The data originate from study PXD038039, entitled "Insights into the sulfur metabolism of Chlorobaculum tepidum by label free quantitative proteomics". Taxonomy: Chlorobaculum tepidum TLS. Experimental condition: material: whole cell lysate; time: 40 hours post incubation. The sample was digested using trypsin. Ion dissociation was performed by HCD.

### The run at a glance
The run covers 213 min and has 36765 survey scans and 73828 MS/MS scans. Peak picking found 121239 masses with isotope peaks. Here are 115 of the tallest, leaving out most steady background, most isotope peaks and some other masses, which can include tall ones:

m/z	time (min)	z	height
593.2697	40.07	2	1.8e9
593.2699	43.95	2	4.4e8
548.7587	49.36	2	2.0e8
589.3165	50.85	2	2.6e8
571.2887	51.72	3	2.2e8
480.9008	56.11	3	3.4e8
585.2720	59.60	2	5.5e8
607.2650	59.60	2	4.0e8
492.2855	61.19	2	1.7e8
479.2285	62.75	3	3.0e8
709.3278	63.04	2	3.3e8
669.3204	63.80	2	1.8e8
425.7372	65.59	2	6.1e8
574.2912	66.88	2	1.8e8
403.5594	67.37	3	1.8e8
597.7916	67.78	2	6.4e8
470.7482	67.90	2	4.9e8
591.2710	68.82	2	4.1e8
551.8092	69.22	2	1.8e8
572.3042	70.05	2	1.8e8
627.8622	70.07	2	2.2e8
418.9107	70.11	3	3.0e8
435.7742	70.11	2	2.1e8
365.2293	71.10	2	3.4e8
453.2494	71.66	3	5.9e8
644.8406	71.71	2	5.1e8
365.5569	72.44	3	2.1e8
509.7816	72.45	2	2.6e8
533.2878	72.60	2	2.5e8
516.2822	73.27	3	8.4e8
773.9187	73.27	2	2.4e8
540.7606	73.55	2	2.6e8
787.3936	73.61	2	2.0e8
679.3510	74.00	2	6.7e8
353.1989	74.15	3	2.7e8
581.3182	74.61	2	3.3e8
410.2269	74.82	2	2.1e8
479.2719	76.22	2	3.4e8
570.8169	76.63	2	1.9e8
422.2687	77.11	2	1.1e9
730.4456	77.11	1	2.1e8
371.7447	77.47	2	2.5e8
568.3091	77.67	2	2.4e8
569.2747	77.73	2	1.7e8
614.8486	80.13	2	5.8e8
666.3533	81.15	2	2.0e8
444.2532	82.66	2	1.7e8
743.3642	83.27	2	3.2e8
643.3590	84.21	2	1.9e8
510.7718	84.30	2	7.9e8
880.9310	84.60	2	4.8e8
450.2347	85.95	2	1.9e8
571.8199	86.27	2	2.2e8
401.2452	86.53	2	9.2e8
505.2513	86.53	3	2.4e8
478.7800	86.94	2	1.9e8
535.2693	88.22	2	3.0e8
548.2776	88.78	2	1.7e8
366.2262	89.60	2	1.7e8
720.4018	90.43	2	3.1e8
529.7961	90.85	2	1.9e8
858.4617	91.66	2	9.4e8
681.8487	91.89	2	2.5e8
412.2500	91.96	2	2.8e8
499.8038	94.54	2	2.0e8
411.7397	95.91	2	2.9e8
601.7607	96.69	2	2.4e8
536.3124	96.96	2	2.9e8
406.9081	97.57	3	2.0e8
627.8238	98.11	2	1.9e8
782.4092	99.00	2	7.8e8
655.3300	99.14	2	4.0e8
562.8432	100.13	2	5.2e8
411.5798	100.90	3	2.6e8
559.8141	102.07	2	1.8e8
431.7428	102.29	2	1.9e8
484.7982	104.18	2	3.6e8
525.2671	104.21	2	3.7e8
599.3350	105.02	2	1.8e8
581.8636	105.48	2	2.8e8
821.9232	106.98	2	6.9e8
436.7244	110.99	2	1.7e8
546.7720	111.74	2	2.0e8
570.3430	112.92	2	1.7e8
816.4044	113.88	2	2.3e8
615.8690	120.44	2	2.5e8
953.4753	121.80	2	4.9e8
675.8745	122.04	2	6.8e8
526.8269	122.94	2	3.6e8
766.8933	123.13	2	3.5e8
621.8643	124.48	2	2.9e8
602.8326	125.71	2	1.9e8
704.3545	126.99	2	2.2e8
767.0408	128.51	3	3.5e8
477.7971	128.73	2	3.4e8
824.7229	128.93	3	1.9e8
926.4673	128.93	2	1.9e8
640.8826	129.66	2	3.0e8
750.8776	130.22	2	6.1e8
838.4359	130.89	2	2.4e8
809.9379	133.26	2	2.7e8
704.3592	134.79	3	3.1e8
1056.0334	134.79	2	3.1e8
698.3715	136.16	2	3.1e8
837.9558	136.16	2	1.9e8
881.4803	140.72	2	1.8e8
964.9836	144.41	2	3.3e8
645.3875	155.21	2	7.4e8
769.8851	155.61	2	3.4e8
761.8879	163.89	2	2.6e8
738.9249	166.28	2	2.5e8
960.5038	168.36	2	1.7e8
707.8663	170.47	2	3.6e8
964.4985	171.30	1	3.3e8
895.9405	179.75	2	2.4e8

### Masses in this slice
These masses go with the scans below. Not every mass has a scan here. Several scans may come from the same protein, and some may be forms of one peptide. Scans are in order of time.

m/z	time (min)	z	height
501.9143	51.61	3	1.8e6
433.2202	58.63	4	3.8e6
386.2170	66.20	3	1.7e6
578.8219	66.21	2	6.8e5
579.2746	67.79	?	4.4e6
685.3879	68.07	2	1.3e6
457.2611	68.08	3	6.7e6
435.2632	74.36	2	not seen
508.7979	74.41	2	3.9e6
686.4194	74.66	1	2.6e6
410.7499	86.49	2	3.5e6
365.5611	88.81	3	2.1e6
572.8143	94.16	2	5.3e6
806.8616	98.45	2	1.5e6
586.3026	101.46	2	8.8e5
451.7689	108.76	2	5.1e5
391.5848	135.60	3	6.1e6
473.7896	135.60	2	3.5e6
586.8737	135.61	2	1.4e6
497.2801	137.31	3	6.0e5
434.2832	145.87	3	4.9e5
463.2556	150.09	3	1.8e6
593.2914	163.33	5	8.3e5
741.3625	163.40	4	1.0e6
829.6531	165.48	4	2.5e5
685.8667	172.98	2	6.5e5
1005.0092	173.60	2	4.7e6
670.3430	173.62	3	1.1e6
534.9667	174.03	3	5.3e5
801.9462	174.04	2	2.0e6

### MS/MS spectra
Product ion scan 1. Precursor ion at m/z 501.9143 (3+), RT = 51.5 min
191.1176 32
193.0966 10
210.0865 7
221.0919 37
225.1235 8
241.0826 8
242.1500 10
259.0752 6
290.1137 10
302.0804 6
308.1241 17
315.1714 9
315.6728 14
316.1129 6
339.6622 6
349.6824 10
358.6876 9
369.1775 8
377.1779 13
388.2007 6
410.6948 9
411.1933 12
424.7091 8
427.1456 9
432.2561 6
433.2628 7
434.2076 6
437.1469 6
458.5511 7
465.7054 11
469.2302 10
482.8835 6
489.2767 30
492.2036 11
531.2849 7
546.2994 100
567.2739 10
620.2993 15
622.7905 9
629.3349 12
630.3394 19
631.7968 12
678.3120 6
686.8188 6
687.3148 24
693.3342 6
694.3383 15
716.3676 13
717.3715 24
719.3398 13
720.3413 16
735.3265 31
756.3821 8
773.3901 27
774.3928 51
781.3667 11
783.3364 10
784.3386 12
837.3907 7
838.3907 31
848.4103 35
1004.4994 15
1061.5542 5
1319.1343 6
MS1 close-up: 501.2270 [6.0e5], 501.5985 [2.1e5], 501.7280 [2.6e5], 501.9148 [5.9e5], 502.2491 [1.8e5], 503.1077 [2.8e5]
Best hit: LQEEGVIDKDSDR
How sure: secure
Other candidates: nothing close
Source protein: Ribonuclease R (rnr, Q8KF23)
Ion assignments:
- b(2)-NH3, 225.1235
- b(2), 242.1500
- int(EEG), 316.1129
- y(3), 377.1779
- y(7)^2, 424.7091
- y(4), 492.2036
- y(10)^2, 567.2739
- y(5), 620.2993
- y(11)-H2O^2, 622.7905
- y(11)^2, 631.7968
- y(12)-H2O^2, 686.8188
- y(12)-NH3^2, 687.3148
- y(6), 735.3265
- y(7), 848.4103
- y(9), 1004.4994

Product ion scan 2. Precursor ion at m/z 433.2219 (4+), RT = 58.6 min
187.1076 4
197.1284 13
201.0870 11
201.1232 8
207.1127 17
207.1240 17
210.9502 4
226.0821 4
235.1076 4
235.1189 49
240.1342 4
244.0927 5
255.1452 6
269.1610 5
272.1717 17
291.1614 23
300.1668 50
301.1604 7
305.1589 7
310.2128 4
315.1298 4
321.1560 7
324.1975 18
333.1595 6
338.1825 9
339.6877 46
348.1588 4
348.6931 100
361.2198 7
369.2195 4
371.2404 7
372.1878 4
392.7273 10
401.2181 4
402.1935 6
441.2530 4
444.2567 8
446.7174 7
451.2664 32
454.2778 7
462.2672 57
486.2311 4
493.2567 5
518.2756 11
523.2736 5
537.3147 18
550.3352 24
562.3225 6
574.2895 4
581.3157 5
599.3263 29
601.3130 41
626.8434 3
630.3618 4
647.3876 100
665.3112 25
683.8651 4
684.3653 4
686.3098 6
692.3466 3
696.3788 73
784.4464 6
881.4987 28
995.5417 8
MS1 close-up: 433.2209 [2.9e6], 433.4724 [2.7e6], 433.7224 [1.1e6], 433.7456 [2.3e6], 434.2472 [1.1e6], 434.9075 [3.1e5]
Best hit: YAENEKNPHPVIYR
How sure: secure
Other candidates: nothing close
Source protein: Ribonuclease R (rnr, Q8KF23)
Ion assignments:
- a(2), 207.1127
- b(2), 235.1076
- int(PVI), 310.2128
- int(AEN), 315.1298
- y(2)-NH3, 321.1560
- y(5)^2, 324.1975
- y(2), 338.1825
- int(NEK), 372.1878
- y(6)^2, 392.7273
- y(7)^2, 441.2530
- y(3), 451.2664
- int(NEKN), 486.2311
- y(4), 550.3352
- y(9)^2, 562.3225
- y(10)^2, 626.8434
- y(5)-NH3, 630.3618
- y(5), 647.3876
- y(11)^2, 683.8651
- y(11)^2 iso1, 684.3653
- y(6), 784.4464
- y(7), 881.4987
- y(8), 995.5417
Likely also present: SIM[Oxidation]M[Oxidation]VPR (2+), giving b(2) 201.1232, y(2) 272.1717, b(3) 348.1588, y(3) 371.2404, y(4) 518.2756, y(5) 665.3112

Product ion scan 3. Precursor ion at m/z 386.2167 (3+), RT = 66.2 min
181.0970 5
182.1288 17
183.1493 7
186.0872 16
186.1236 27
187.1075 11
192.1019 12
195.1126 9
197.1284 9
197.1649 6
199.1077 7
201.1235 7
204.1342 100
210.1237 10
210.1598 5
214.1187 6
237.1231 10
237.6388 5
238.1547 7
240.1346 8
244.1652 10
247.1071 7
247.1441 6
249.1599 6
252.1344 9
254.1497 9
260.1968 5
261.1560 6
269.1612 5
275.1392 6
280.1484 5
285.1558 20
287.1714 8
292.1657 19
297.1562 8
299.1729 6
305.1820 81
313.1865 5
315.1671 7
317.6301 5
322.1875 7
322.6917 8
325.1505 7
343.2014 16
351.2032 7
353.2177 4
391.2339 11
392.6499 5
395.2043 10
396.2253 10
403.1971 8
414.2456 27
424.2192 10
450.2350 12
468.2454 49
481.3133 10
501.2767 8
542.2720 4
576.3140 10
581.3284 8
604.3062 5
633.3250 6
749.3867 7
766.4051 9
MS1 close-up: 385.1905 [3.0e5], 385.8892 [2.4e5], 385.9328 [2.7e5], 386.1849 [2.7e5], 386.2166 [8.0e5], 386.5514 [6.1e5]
Best hit: YKVGQIYTGK
How sure: secure
Other candidates: nothing close
Source protein: Ribonuclease R (rnr, Q8KF23)
Ion assignments:
- int(GQ), 186.0872
- y(2)-H2O, 186.1236
- y(2)-NH3, 187.1075
- y(2), 204.1342
- b(2)-NH3, 275.1392
- b(5)-NH3^2, 280.1484
- int(VGQ), 285.1558
- y(3)-H2O, 287.1714
- b(2), 292.1657
- int(GQI), 299.1729
- y(3), 305.1820
- b(3), 391.2339
- y(4)-H2O, 450.2350
- y(4), 468.2454
- b(5), 576.3140
- y(5), 581.3284
- y(7)-NH3, 749.3867
- y(7), 766.4051

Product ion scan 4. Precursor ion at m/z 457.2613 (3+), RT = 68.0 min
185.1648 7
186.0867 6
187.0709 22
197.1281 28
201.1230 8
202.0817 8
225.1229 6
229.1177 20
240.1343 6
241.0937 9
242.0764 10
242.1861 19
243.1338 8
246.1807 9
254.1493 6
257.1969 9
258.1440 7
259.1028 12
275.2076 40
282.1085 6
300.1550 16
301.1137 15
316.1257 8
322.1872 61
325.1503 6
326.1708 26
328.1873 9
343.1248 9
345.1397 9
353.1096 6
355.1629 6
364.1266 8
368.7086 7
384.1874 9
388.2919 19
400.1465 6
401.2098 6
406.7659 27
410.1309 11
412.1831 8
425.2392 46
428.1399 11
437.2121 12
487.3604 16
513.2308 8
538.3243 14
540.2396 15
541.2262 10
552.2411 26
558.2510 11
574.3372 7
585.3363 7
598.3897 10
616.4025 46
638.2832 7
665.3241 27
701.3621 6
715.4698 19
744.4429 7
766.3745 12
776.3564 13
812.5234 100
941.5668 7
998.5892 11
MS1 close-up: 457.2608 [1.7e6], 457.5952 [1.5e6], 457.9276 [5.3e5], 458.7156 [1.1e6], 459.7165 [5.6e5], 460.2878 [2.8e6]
Best hit: LGSNGEPVEVIKK
How sure: secure
Other candidates: nothing close
Source protein: Ribonuclease R (rnr, Q8KF23)
Ion assignments:
- b(3)-H2O, 240.1343
- int(GSN-H2O), 241.0937
- y(2)-H2O, 257.1969
- b(3), 258.1440
- int(GSN), 259.1028
- y(2), 275.2076
- int(NGE), 301.1137
- int(GSNG), 316.1257
- int(EPV), 326.1708
- int(VEV), 328.1873
- b(4)-NH3, 355.1629
- y(3), 388.2919
- y(7)^2, 406.7659
- b(5)-NH3, 412.1831
- int(PVEV), 425.2392
- y(4), 487.3604
- int(PVEVI), 538.3243
- b(6)-H2O, 540.2396
- b(6)-NH3, 541.2262
- b(6), 558.2510
- y(5)-H2O, 598.3897
- y(5), 616.4025
- b(7)-NH3, 638.2832
- y(6), 715.4698
- y(7), 812.5234
- y(8), 941.5668
- y(9), 998.5892

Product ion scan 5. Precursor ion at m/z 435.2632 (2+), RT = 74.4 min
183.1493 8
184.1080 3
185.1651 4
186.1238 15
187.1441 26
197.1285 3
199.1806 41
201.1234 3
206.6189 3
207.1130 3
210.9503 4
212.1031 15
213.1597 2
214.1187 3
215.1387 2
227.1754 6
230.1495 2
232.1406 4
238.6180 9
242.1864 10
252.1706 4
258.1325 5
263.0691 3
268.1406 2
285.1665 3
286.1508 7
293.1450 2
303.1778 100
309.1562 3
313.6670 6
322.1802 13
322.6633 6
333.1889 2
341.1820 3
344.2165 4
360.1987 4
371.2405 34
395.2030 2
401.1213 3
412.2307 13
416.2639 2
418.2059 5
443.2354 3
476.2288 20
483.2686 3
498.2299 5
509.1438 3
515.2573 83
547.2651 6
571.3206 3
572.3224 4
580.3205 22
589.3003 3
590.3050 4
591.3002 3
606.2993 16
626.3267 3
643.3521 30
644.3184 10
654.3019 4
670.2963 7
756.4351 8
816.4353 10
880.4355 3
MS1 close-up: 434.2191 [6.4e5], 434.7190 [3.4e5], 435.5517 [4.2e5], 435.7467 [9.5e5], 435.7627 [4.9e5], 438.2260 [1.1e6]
Best hit: LLKPDQR
How sure: secure
Other candidates: nothing close
Source protein: Ribonuclease R (rnr, Q8KF23)
Ion assignments:
- a(2), 199.1806
- b(2), 227.1754
- int(LK), 242.1864
- y(4)^2, 258.1325
- y(2)-H2O, 285.1665
- y(2)-NH3, 286.1508
- y(2), 303.1778
- y(5)-NH3^2, 313.6670
- y(5)^2, 322.1802
- int(KPD), 341.1820
- y(3), 418.2059
- y(4)-NH3, 498.2299
- y(4), 515.2573
- y(5)-NH3, 626.3267
- y(5), 643.3521
- y(6), 756.4351

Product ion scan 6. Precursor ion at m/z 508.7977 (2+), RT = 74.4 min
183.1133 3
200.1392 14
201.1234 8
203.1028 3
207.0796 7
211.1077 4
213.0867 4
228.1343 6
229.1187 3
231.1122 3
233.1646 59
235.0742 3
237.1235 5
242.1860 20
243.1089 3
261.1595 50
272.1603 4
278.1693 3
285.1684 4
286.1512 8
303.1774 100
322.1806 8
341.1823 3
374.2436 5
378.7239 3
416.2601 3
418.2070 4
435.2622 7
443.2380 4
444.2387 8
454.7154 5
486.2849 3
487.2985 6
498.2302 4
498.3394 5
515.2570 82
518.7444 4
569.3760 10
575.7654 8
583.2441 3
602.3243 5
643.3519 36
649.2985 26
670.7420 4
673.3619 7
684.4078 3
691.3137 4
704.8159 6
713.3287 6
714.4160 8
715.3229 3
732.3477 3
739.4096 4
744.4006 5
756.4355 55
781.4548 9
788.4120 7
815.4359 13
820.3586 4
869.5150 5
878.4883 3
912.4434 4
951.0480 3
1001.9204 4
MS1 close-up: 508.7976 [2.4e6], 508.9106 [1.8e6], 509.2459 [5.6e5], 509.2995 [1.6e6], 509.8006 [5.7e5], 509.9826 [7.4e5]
Compared with scan 5, the neutral mass is about 147.07 Da heavier. Shared peaks include scan 5's y(2), y(3), y(4), y(5), y(5)^2 and y(6). Shifted by that mass: scan 5's b(2) to 374.2436 (b(3) here).
Best hit: FLLKPDQR
How sure: secure
Other candidates: nothing close
Source protein: Ribonuclease R (rnr, Q8KF23)
Ion assignments:
- int(PD), 213.0867
- a(2), 233.1646
- int(LK), 242.1860
- b(2), 261.1595
- y(2)-H2O, 285.1684
- y(2)-NH3, 286.1512
- y(2), 303.1774
- y(5)^2, 322.1806
- int(KPD), 341.1823
- b(3), 374.2436
- y(6)^2, 378.7239
- y(3), 418.2070
- y(7)^2, 435.2622
- y(4)-NH3, 498.2302
- y(4), 515.2570
- y(5), 643.3519
- b(6), 714.4160
- y(6)-NH3, 739.4096
- y(6), 756.4355
- y(7), 869.5150
Likely also present: SLAAADAIAGR (2+), giving b(2) 201.1234, b(3) 272.1603, y(4) 416.2601, y(5) 487.2985, y(6) 602.3243, y(7) 673.3619, y(8) 744.4006, y(9) 815.4359

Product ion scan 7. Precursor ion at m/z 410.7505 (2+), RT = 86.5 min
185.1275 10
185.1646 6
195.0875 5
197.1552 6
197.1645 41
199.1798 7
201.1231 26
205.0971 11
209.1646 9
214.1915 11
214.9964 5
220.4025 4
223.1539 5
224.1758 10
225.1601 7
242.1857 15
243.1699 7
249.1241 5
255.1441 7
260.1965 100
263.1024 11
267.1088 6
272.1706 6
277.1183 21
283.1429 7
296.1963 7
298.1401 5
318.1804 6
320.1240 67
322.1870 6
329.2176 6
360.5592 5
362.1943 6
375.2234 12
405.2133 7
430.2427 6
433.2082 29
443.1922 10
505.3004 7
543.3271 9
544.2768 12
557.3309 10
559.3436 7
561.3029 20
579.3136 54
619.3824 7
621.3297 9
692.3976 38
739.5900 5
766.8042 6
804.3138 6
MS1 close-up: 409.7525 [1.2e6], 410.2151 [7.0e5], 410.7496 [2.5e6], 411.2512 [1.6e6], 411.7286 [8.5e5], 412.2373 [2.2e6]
Best hit: KIGFDLK
How sure: secure
Other candidates: nothing close
Source protein: Ribonuclease R (rnr, Q8KF23)
Ion assignments:
- int(GF), 205.0971
- a(2), 214.1915
- b(2)-H2O, 224.1758
- b(2)-NH3, 225.1601
- b(2), 242.1857
- y(2)-NH3, 243.1699
- y(2), 260.1965
- int(FD), 263.1024
- int(IGF), 318.1804
- int(GFD), 320.1240
- y(3), 375.2234
- int(IGFD), 433.2082
- b(5)-NH3, 544.2768
- b(5), 561.3029
- y(5), 579.3136
- y(6), 692.3976

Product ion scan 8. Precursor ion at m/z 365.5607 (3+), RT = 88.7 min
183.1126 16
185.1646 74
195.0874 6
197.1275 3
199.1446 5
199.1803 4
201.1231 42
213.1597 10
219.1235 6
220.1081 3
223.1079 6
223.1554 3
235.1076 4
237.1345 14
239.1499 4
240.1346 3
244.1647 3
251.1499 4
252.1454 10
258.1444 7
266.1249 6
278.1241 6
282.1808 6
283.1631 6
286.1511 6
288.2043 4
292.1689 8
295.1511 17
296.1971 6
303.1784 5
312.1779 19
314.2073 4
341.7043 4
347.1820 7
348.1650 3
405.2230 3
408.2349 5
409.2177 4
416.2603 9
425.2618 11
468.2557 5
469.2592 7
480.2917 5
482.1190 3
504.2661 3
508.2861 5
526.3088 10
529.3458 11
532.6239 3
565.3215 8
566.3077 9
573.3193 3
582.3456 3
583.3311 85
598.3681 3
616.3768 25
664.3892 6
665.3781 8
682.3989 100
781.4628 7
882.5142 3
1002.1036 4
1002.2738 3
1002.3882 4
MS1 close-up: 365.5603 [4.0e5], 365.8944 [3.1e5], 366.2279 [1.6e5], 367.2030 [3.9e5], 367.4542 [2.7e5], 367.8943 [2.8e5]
Best hit: LVTVVGTLHR
How sure: secure
Other candidates: nothing close
Source protein: Ribonuclease R (rnr, Q8KF23)
Ion assignments:
- int(VT-H2O), 183.1126
- a(2), 185.1646
- int(VV), 199.1446
- int(VT), 201.1231
- b(2), 213.1597
- int(LH-CO), 223.1554
- int(VGT-H2O), 240.1346
- int(LH), 251.1499
- int(VGT), 258.1444
- y(5)-H2O^2, 283.1631
- y(5)^2, 292.1689
- y(2)-NH3, 295.1511
- b(3)-H2O, 296.1971
- y(2), 312.1779
- b(3), 314.2073
- y(6)^2, 341.7043
- y(3)-NH3, 408.2349
- int(GTLH), 409.2177
- y(3), 425.2618
- y(4), 526.3088
- y(5)-H2O, 565.3215
- y(5)-NH3, 566.3077
- y(5), 583.3311
- y(6)-H2O, 664.3892
- y(6)-NH3, 665.3781
- y(6), 682.3989
- y(7), 781.4628
- y(8), 882.5142

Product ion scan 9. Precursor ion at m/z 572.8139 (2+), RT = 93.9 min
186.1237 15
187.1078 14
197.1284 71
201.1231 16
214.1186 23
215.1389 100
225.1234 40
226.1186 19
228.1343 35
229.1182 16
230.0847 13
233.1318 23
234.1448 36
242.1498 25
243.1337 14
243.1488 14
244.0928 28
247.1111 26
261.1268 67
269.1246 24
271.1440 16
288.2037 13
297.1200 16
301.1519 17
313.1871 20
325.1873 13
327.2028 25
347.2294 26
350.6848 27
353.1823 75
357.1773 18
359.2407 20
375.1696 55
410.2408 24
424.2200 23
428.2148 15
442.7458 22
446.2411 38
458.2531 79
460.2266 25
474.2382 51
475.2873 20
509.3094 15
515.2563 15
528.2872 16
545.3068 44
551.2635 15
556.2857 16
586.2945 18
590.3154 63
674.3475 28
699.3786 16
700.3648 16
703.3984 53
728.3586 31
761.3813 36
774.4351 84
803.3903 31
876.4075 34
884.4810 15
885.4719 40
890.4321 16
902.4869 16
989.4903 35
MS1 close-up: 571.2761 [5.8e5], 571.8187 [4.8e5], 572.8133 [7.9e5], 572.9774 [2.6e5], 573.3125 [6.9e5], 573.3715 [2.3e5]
Best hit: ELQALDQLSK
How sure: secure
Other candidates: nothing close
Source protein: Ribonuclease R (rnr, Q8KF23)
Ion assignments:
- a(2), 215.1389
- b(2)-H2O, 225.1234
- y(2), 234.1448
- b(2), 243.1337
- int(LQA), 313.1871
- y(3), 347.2294
- b(3)-H2O, 353.1823
- int(LDQ), 357.1773
- b(4)-H2O, 424.2200
- int(QALD), 428.2148
- y(8)-H2O^2, 442.7458
- y(4), 475.2873
- y(5), 590.3154
- y(6), 703.3984
- y(7), 774.4351
- y(8)-H2O, 884.4810
- y(8)-NH3, 885.4719
- y(8), 902.4869

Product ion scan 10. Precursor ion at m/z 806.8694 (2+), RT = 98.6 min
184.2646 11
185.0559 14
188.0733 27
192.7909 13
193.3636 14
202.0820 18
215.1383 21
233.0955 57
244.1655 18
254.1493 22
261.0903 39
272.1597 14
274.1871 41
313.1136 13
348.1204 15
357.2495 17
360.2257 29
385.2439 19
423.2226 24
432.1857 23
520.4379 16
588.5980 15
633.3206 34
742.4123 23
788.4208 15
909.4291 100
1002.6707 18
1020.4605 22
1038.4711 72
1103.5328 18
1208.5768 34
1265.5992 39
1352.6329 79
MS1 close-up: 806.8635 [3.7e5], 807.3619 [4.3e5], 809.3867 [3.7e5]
Best hit: MESGGLEFETEEVR
How sure: probable
Other candidates: nothing close
Source protein: Ribonuclease R (rnr, Q8KF23)
Ion assignments:
- int(SGG), 202.0820
- a(2), 233.0955
- b(2), 261.0903
- y(2), 274.1871
- b(3), 348.1204
- y(5), 633.3206
- y(7), 909.4291
- y(8)-H2O, 1020.4605
- y(8), 1038.4711
- y(10), 1208.5768
- y(11), 1265.5992
- y(12), 1352.6329

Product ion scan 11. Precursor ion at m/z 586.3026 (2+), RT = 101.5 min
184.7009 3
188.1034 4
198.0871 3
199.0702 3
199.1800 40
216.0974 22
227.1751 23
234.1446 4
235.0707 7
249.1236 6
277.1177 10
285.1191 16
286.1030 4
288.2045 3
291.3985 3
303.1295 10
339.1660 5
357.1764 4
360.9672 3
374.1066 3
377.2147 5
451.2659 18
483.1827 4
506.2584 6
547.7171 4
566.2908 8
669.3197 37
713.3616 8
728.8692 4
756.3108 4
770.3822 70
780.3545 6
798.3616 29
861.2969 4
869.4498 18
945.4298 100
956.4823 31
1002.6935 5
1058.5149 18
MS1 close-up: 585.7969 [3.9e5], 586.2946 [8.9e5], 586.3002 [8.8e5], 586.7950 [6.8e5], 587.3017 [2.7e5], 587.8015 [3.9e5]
Best hit: ILFEYETTR
How sure: secure
Other candidates: nothing close
Source protein: Ribonuclease R (rnr, Q8KF23)
Ion assignments:
- a(2), 199.1800
- b(2), 227.1751
- int(FE-CO), 249.1236
- int(FE), 277.1177
- y(3), 377.2147
- y(4), 506.2584
- y(5), 669.3197
- y(6)-H2O, 780.3545
- y(6), 798.3616
- y(7), 945.4298
- y(8), 1058.5149
Likely also present: TNSVGFDYLR (2+), giving b(2) 216.0974, y(2) 288.2045, b(3) 303.1295, y(3) 451.2659, y(4) 566.2908, y(5) 713.3616, y(6) 770.3822, y(7) 869.4498, y(8) 956.4823

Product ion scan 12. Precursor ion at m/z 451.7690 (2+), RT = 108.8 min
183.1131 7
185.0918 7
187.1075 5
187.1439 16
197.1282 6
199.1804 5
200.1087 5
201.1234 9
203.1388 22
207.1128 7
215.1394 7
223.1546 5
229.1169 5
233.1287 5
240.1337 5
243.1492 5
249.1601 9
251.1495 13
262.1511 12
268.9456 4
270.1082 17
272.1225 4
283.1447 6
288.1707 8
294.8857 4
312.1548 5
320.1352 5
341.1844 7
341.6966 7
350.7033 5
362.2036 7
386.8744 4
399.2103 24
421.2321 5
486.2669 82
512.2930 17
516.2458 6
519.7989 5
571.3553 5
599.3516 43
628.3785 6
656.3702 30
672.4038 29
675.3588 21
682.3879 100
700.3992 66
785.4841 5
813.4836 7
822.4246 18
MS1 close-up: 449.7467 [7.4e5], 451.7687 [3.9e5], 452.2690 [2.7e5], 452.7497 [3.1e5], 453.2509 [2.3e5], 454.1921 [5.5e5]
Best hit: RTIDLTLA
How sure: secure
Other candidates: nothing close
Source protein: Ribonuclease R (rnr, Q8KF23)
Ion assignments:
- int(TI-CO), 187.1439
- int(TI-H2O), 197.1282
- int(ID-CO), 201.1234
- y(2), 203.1388
- int(TI), 215.1394
- int(ID), 229.1169
- b(6)-H2O^2, 341.6966
- b(6)^2, 350.7033
- b(4), 486.2669
- a(5), 571.3553
- b(5), 599.3516
- a(6), 672.4038
- b(6)-H2O, 682.3879
- b(6), 700.3992
- a(7), 785.4841
- b(7), 813.4836

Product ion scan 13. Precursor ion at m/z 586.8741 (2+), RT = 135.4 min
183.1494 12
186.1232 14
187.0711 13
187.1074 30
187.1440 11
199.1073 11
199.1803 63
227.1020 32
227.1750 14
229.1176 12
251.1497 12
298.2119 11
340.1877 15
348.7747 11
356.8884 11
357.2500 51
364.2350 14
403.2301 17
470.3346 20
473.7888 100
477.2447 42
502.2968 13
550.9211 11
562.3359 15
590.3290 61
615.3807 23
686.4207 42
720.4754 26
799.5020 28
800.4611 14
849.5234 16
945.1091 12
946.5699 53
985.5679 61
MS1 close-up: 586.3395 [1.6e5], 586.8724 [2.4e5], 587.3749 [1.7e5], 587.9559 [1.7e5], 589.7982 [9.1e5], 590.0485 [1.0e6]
Best hit: ILPEIHIPLK
How sure: secure
Other candidates: nothing close
Source protein: Ribonuclease R (rnr, Q8KF23)
Ion assignments:
- a(2), 199.1803
- b(2), 227.1750
- int(LPE), 340.1877
- y(3), 357.2500
- int(IHI), 364.2350
- y(4), 470.3346
- y(8)^2, 473.7888
- int(PEIH), 477.2447
- int(PEIHI), 590.3290
- y(6), 720.4754
- y(7), 849.5234
- y(8), 946.5699

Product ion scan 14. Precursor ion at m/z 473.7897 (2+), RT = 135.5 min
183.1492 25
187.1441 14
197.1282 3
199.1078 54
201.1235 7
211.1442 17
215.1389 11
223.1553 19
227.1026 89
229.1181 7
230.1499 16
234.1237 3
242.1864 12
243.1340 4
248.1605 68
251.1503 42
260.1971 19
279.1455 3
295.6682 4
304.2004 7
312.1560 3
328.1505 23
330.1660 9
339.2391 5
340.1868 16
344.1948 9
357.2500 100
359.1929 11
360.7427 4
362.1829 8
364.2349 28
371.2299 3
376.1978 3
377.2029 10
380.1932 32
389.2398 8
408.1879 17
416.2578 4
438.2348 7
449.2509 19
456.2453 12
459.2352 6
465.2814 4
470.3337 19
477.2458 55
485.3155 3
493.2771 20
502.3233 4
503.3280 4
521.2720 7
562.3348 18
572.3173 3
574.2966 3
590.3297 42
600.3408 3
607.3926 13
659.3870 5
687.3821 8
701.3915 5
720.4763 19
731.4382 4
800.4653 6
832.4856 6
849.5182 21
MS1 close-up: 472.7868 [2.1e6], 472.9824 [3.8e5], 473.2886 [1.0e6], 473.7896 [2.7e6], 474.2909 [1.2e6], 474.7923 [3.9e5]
Compared with scan 13, this peptide measures about 226.17 Da lighter. The two peak together, so the shorter may have broken off the longer in the ion source. Shared peaks include scan 13's y(3), y(4), y(6) and y(7).
Best hit: PEIHIPLK
How sure: secure
Other candidates: nothing close
Source protein: Ribonuclease R (rnr, Q8KF23)
Ion assignments:
- int(IP-CO), 183.1492
- a(2), 199.1078
- int(IP), 211.1442
- int(EI-CO), 215.1389
- int(IH-CO), 223.1553
- b(2), 227.1026
- y(2)-H2O, 242.1864
- int(EI), 243.1340
- int(IH), 251.1503
- y(2), 260.1971
- b(5)^2, 295.6682
- y(5)^2, 304.2004
- y(3)-H2O, 339.2391
- b(3), 340.1868
- b(6)^2, 344.1948
- y(3), 357.2500
- y(6)^2, 360.7427
- int(EIH-H2O), 362.1829
- int(IHI), 364.2349
- int(EIH), 380.1932
- y(7)-H2O^2, 416.2578
- a(4), 449.2509
- b(4)-H2O, 459.2352
- p-NH3^2, 465.2814
- y(4), 470.3337
- b(4), 477.2458
- int(EIHI), 493.2771
- a(5), 562.3348
- b(5)-H2O, 572.3173
- b(5), 590.3297
- y(5), 607.3926
- a(6), 659.3870
- b(6), 687.3821
- y(6), 720.4763
- b(7), 800.4653
- y(7)-NH3, 832.4856
- y(7), 849.5182

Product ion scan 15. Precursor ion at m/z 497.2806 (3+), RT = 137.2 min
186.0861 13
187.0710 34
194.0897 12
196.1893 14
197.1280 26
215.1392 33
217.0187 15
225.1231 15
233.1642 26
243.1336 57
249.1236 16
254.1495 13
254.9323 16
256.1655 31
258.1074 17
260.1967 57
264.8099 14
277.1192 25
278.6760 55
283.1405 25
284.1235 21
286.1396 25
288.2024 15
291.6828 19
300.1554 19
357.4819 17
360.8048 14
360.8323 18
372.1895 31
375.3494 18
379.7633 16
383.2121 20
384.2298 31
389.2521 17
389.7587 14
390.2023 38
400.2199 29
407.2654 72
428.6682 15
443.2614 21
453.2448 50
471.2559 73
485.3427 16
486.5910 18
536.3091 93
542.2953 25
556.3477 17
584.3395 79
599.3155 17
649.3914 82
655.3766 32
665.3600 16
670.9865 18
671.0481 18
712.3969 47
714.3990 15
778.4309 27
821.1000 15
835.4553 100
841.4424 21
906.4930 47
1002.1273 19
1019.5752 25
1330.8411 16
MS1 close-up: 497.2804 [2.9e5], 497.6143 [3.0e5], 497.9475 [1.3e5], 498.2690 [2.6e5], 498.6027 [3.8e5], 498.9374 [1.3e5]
Best hit: AGDKVLAGELEFLK
How sure: secure
Other candidates: nothing close
Source protein: Ribonuclease R (rnr, Q8KF23)
Ion assignments:
- int(GE), 187.0710
- int(EL-CO), 215.1392
- int(EL-H2O), 225.1231
- int(EL), 243.1336
- int(EF-CO), 249.1236
- int(AGE), 258.1074
- y(2), 260.1967
- int(EF), 277.1192
- int(GEL), 300.1554
- b(4), 372.1895
- y(3)-H2O, 389.2521
- int(LEF), 390.2023
- int(GDKV), 400.2199
- y(3), 407.2654
- a(5), 443.2614
- b(5)-H2O, 453.2448
- b(5), 471.2559
- y(4), 536.3091
- a(6), 556.3477
- b(6), 584.3395
- y(5), 649.3914
- b(7), 655.3766
- b(8), 712.3969
- y(6), 778.4309
- y(7), 835.4553
- b(9), 841.4424
- y(8), 906.4930
- y(9), 1019.5752

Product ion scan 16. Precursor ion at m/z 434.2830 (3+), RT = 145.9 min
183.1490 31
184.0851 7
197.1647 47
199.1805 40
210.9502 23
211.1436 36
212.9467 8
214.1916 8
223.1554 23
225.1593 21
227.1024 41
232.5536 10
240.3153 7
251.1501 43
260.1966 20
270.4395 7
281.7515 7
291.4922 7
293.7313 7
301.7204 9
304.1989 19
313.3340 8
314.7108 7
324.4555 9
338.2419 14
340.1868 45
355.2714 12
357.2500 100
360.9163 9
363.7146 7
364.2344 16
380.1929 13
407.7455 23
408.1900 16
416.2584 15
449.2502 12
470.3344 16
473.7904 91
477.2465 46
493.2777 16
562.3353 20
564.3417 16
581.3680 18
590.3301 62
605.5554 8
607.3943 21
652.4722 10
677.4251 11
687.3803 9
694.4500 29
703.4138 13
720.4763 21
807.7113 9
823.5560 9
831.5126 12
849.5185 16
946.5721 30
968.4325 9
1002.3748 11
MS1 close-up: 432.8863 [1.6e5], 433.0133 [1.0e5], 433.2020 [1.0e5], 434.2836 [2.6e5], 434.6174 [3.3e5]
Relative to scan 13, the neutral mass is about 128.09 Da heavier. Shared peaks include scan 13's y(3), y(4), y(6), y(7), y(8) and y(8)^2. Shifted by that mass: that scan's b(2) to 355.2714 (b(3) here).
Best hit: KILPEIHIPLK
How sure: secure
Other candidates: nothing close
Source protein: Ribonuclease R (rnr, Q8KF23)
Ion assignments:
- int(LP-CO), 183.1490
- int(LP), 211.1436
- a(2), 214.1916
- int(IH-CO), 223.1554
- b(2)-NH3, 225.1593
- int(PE), 227.1024
- int(IH), 251.1501
- y(2), 260.1966
- y(5)^2, 304.1989
- b(3)-NH3, 338.2419
- int(LPE), 340.1868
- b(3), 355.2714
- y(3), 357.2500
- int(IHI), 364.2344
- int(EIH), 380.1929
- b(7)-NH3^2, 407.7455
- b(7)^2, 416.2584
- y(4), 470.3344
- y(8)^2, 473.7904
- int(PEIH), 477.2465
- int(EIHI), 493.2777
- b(5)-NH3, 564.3417
- b(5), 581.3680
- int(PEIHI), 590.3301
- y(5), 607.3943
- b(6)-NH3, 677.4251
- int(PEIHIP), 687.3803
- b(6), 694.4500
- y(6), 720.4763
- b(7), 831.5126
- y(7), 849.5185
- y(8), 946.5721

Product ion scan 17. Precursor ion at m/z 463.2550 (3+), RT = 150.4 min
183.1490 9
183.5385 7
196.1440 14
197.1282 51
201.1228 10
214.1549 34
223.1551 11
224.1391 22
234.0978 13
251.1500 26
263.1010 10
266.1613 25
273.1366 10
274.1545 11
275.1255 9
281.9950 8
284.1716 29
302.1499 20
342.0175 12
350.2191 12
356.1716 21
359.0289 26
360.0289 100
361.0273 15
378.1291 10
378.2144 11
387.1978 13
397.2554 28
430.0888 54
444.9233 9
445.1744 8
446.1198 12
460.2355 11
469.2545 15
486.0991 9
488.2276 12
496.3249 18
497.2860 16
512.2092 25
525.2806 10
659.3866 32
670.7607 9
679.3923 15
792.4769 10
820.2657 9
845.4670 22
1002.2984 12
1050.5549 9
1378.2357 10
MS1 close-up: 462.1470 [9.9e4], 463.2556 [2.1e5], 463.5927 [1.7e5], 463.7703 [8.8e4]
Best hit: QLPGFWYVLHK
How sure: secure
Other candidates: nothing close
Source protein: Ribonuclease R (rnr, Q8KF23)
Ion assignments:
- a(2), 214.1549
- b(2)-H2O, 224.1391
- y(2)-H2O, 266.1613
- y(2), 284.1716
- int(PGF), 302.1499
- int(VLH), 350.2191
- b(4)-H2O, 378.2144
- y(3), 397.2554
- int(PGFW), 488.2276
- y(4), 496.3249
- y(8)^2, 525.2806
- y(5), 659.3866
- y(6), 845.4670

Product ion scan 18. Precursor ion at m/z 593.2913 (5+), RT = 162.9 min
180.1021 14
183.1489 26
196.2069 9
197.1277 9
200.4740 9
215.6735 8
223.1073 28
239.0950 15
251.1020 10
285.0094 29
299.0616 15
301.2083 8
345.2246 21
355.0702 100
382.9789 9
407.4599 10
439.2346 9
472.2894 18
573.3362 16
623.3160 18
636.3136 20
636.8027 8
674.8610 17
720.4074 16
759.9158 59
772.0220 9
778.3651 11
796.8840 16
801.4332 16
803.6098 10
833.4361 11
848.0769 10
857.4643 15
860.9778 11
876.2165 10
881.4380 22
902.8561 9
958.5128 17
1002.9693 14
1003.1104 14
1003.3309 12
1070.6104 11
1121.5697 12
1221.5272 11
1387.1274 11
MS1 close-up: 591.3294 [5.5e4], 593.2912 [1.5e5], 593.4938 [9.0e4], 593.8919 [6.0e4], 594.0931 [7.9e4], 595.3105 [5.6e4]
Best hit: AVYSPLNDGHFGLGFEHYTHFTSPIR
How sure: probable
Other candidates: nothing close
Source protein: Ribonuclease R (rnr, Q8KF23)
Ion assignments:
- y(4), 472.2894
- y(5), 573.3362
- y(6), 720.4074
- y(22)^3, 848.0769
- y(7), 857.4643
- y(15)^2, 881.4380
- y(8), 958.5128
- b(18)^2, 1002.9693
- y(9), 1121.5697

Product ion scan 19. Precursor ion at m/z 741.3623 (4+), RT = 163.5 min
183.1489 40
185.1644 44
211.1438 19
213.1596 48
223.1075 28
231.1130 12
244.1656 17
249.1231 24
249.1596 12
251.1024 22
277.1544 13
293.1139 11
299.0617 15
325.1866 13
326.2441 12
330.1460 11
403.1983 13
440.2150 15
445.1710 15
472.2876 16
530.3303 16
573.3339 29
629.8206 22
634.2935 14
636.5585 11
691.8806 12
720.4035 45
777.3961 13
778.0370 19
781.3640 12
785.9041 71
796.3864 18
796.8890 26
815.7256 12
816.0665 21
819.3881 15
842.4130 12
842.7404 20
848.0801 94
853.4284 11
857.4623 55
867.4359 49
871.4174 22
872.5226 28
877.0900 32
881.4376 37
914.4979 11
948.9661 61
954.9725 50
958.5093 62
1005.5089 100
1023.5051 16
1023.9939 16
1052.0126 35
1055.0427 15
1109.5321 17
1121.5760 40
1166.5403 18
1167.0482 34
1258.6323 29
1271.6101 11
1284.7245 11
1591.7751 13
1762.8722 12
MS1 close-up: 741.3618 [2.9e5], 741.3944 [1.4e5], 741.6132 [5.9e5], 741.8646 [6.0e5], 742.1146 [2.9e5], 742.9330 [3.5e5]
Same neutral mass as scan 18, at another charge. Shared peaks include scan 18's y(4), y(5), y(6), y(7), y(8), y(9), y(15)^2 and y(22)^3.
Best hit: AVYSPLNDGHFGLGFEHYTHFTSPIR
How sure: secure
Other candidates: nothing close
Source protein: Ribonuclease R (rnr, Q8KF23)
Ion assignments:
- int(PL-CO), 183.1489
- int(PL), 211.1438
- int(YS-CO), 223.1075
- int(FT-H2O), 231.1130
- int(FT), 249.1231
- int(YS), 251.1024
- int(PLN), 325.1866
- b(4)-H2O, 403.1983
- int(PLND), 440.2150
- y(4), 472.2876
- y(5), 573.3339
- y(10)^2, 629.8206
- int(PLNDGH), 634.2935
- y(6), 720.4035
- y(20)^3, 778.0370
- y(13)^2, 796.3864
- y(13)^2 iso1, 796.8890
- y(21)^3, 815.7256
- y(21)^3 iso1, 816.0665
- y(22)^3, 848.0801
- y(7), 857.4623
- y(23)^3, 877.0900
- y(15)^2, 881.4376
- y(16)^2, 954.9725
- y(8), 958.5093
- y(17)^2, 1023.5051
- y(18)^2, 1052.0126
- y(19)^2, 1109.5321
- y(9), 1121.5760
- y(20)^2, 1166.5403
- y(20)^2 iso1, 1167.0482
- y(10), 1258.6323
- y(22)^2, 1271.6101
- y(13), 1591.7751

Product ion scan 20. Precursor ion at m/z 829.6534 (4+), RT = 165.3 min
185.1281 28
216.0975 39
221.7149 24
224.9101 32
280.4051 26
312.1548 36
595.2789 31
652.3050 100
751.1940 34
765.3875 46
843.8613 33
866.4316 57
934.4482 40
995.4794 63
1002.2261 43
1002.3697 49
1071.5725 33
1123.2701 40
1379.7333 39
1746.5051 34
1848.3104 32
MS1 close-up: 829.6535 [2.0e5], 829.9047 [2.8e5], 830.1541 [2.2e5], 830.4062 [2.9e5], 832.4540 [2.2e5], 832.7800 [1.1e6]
Best hit: DKDVFTIDPVDAKDFDDALSIETLGNGGGYK
How sure: uncertain
Other candidates: nothing close
Source protein: Ribonuclease R (rnr, Q8KF23), if the peptide is right
Ion assignments:
- int(AL), 185.1281
- int(DPV), 312.1548
- y(6), 595.2789
- y(7), 652.3050
- y(8), 765.3875
- y(9), 866.4316
- b(8), 934.4482
- y(10), 995.4794

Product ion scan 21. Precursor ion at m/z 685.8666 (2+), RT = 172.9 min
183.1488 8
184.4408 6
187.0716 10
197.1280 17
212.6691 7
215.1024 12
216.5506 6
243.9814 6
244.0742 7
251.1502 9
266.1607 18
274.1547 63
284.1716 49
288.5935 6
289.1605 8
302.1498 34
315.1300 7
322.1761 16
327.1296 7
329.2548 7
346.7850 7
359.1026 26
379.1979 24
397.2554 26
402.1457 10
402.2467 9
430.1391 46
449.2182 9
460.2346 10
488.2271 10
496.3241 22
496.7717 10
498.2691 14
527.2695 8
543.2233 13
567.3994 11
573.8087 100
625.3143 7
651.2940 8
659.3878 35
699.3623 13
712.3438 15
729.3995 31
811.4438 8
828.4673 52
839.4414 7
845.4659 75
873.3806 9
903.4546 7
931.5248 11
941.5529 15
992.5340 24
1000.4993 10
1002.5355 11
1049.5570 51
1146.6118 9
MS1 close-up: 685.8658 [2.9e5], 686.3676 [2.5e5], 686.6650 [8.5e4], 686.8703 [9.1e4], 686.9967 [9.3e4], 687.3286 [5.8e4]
Compared with scan 17, this peptide measures about 17.02 Da lighter. Shared peaks include that scan's y(2), y(3), y(4), y(5) and y(6).
Best hit: [Gln->pyro-Glu]-QLPGFWYVLHK
How sure: secure
Other candidates: nothing close
Source protein: Ribonuclease R (rnr, Q8KF23)
Ion assignments:
- a(2), 197.1280
- int(LH), 251.1502
- y(2)-H2O, 266.1607
- y(2), 284.1716
- int(PGF), 302.1498
- b(3), 322.1761
- b(4), 379.1979
- y(3), 397.2554
- int(WYV), 449.2182
- int(PGFW), 488.2271
- y(4), 496.3241
- y(7)^2, 496.7717
- y(9)^2, 573.8087
- int(PGFWY), 651.2940
- y(5), 659.3878
- b(6), 712.3438
- y(6), 845.4659
- y(7), 992.5340
- y(8), 1049.5570
- y(9), 1146.6118

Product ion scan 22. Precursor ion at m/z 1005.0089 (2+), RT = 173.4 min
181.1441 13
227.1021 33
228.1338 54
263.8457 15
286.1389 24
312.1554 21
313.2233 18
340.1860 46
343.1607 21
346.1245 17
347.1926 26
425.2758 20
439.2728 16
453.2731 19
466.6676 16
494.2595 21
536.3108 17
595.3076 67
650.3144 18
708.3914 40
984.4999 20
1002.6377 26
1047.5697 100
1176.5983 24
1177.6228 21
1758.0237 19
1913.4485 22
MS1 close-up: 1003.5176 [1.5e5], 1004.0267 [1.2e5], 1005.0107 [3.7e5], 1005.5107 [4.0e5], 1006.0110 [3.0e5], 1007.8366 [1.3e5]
Best hit: GLGIDETFEPELLTFAEK
How sure: probable
Other candidates: nothing close
Source protein: Ribonuclease R (rnr, Q8KF23)
Ion assignments:
- int(EP), 227.1021
- b(3), 228.1338
- int(GID), 286.1389
- int(PEL), 340.1860
- int(DET), 346.1245
- y(3), 347.1926
- int(PELL), 453.2731
- y(4), 494.2595
- y(5), 595.3076
- y(6), 708.3914
- y(9), 1047.5697

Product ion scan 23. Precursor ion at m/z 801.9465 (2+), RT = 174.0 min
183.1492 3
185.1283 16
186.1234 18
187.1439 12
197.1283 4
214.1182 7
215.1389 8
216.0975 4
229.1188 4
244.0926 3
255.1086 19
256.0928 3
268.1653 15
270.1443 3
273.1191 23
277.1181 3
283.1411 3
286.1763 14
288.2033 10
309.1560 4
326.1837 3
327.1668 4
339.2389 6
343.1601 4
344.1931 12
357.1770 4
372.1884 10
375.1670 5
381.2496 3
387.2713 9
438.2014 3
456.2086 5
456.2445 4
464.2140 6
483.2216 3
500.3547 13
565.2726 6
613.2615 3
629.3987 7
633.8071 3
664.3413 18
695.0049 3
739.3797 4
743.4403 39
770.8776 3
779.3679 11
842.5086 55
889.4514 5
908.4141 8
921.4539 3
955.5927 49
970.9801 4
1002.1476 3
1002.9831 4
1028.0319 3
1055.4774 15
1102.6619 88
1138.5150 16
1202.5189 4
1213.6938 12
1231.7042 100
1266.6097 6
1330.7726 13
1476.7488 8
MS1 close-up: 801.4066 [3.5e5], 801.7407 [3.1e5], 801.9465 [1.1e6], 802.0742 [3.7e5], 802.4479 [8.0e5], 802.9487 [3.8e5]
Best hit: GTNVEFLVNELVLR
How sure: secure
Other candidates: nothing close
Source protein: Ribonuclease R (rnr, Q8KF23)
Ion assignments:
- int(NV-CO), 186.1234
- int(NV), 214.1182
- int(TN), 216.0975
- int(VE), 229.1188
- int(NE), 244.0926
- b(3)-H2O, 255.1086
- b(3)-NH3, 256.0928
- b(3), 273.1191
- int(EF), 277.1181
- y(2), 288.2033
- int(NVE), 343.1601
- a(4), 344.1931
- int(NEL), 357.1770
- b(4), 372.1884
- y(3), 387.2713
- int(LVNE), 456.2445
- b(5)-H2O, 483.2216
- y(4), 500.3547
- y(5), 629.3987
- y(6), 743.4403
- y(7), 842.5086
- y(8), 955.5927
- y(9), 1102.6619
- y(10)-H2O, 1213.6938
- y(10), 1231.7042
- y(11), 1330.7726

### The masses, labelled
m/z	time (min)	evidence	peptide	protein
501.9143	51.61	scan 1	LQEEGVIDKDSDR	rnr
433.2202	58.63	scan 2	YAENEKNPHPVIYR	rnr
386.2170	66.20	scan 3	YKVGQIYTGK	rnr
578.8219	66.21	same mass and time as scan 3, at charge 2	YKVGQIYTGK	rnr
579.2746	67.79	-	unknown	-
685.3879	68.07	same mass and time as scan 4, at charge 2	LGSNGEPVEVIKK	rnr
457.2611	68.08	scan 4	LGSNGEPVEVIKK	rnr
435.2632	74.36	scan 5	LLKPDQR	rnr
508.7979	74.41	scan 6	FLLKPDQR	rnr
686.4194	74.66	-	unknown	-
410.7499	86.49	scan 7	KIGFDLK	rnr
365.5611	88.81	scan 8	LVTVVGTLHR	rnr
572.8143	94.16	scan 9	ELQALDQLSK	rnr
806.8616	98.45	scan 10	MESGGLEFETEEVR	rnr
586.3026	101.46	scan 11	ILFEYETTR	rnr
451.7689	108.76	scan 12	RTIDLTLA	rnr
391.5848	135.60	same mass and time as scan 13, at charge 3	ILPEIHIPLK	rnr
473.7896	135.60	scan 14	PEIHIPLK	rnr
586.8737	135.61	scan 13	ILPEIHIPLK	rnr
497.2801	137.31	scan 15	AGDKVLAGELEFLK	rnr
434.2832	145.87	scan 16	KILPEIHIPLK	rnr
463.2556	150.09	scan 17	QLPGFWYVLHK	rnr
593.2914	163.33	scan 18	AVYSPLNDGHFGLGFEHYTHFTSPIR	rnr
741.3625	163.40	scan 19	AVYSPLNDGHFGLGFEHYTHFTSPIR	rnr
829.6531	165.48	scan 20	DKDVFTIDPVDAKDFDDALSIETLGNGGGYK (uncertain)	rnr, if the peptide is right
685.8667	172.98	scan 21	[Gln->pyro-Glu]-QLPGFWYVLHK	rnr
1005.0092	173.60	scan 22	GLGIDETFEPELLTFAEK	rnr
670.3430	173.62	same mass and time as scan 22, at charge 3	GLGIDETFEPELLTFAEK	rnr
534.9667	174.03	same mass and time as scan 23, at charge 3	GTNVEFLVNELVLR	rnr
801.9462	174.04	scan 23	GTNVEFLVNELVLR	rnr

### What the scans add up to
- Scans 1, 2, 3, 4, 5, 6, 7, 8, 9, 10, 11, 12, 13, 14, 15, 16, 17, 18, 19, 21, 22 and 23: 20 peptides of Ribonuclease R (rnr, Q8KF23). These scans cover residues 8-31, 61-70, 139-148, 153-171, 178-191, 219-236, 390-399, 406-419, 422-434, 462-475, 494-500, 525-538, 543-568, 578-586 and 713-720 of its 720 residues. Scan 20 may belong here too.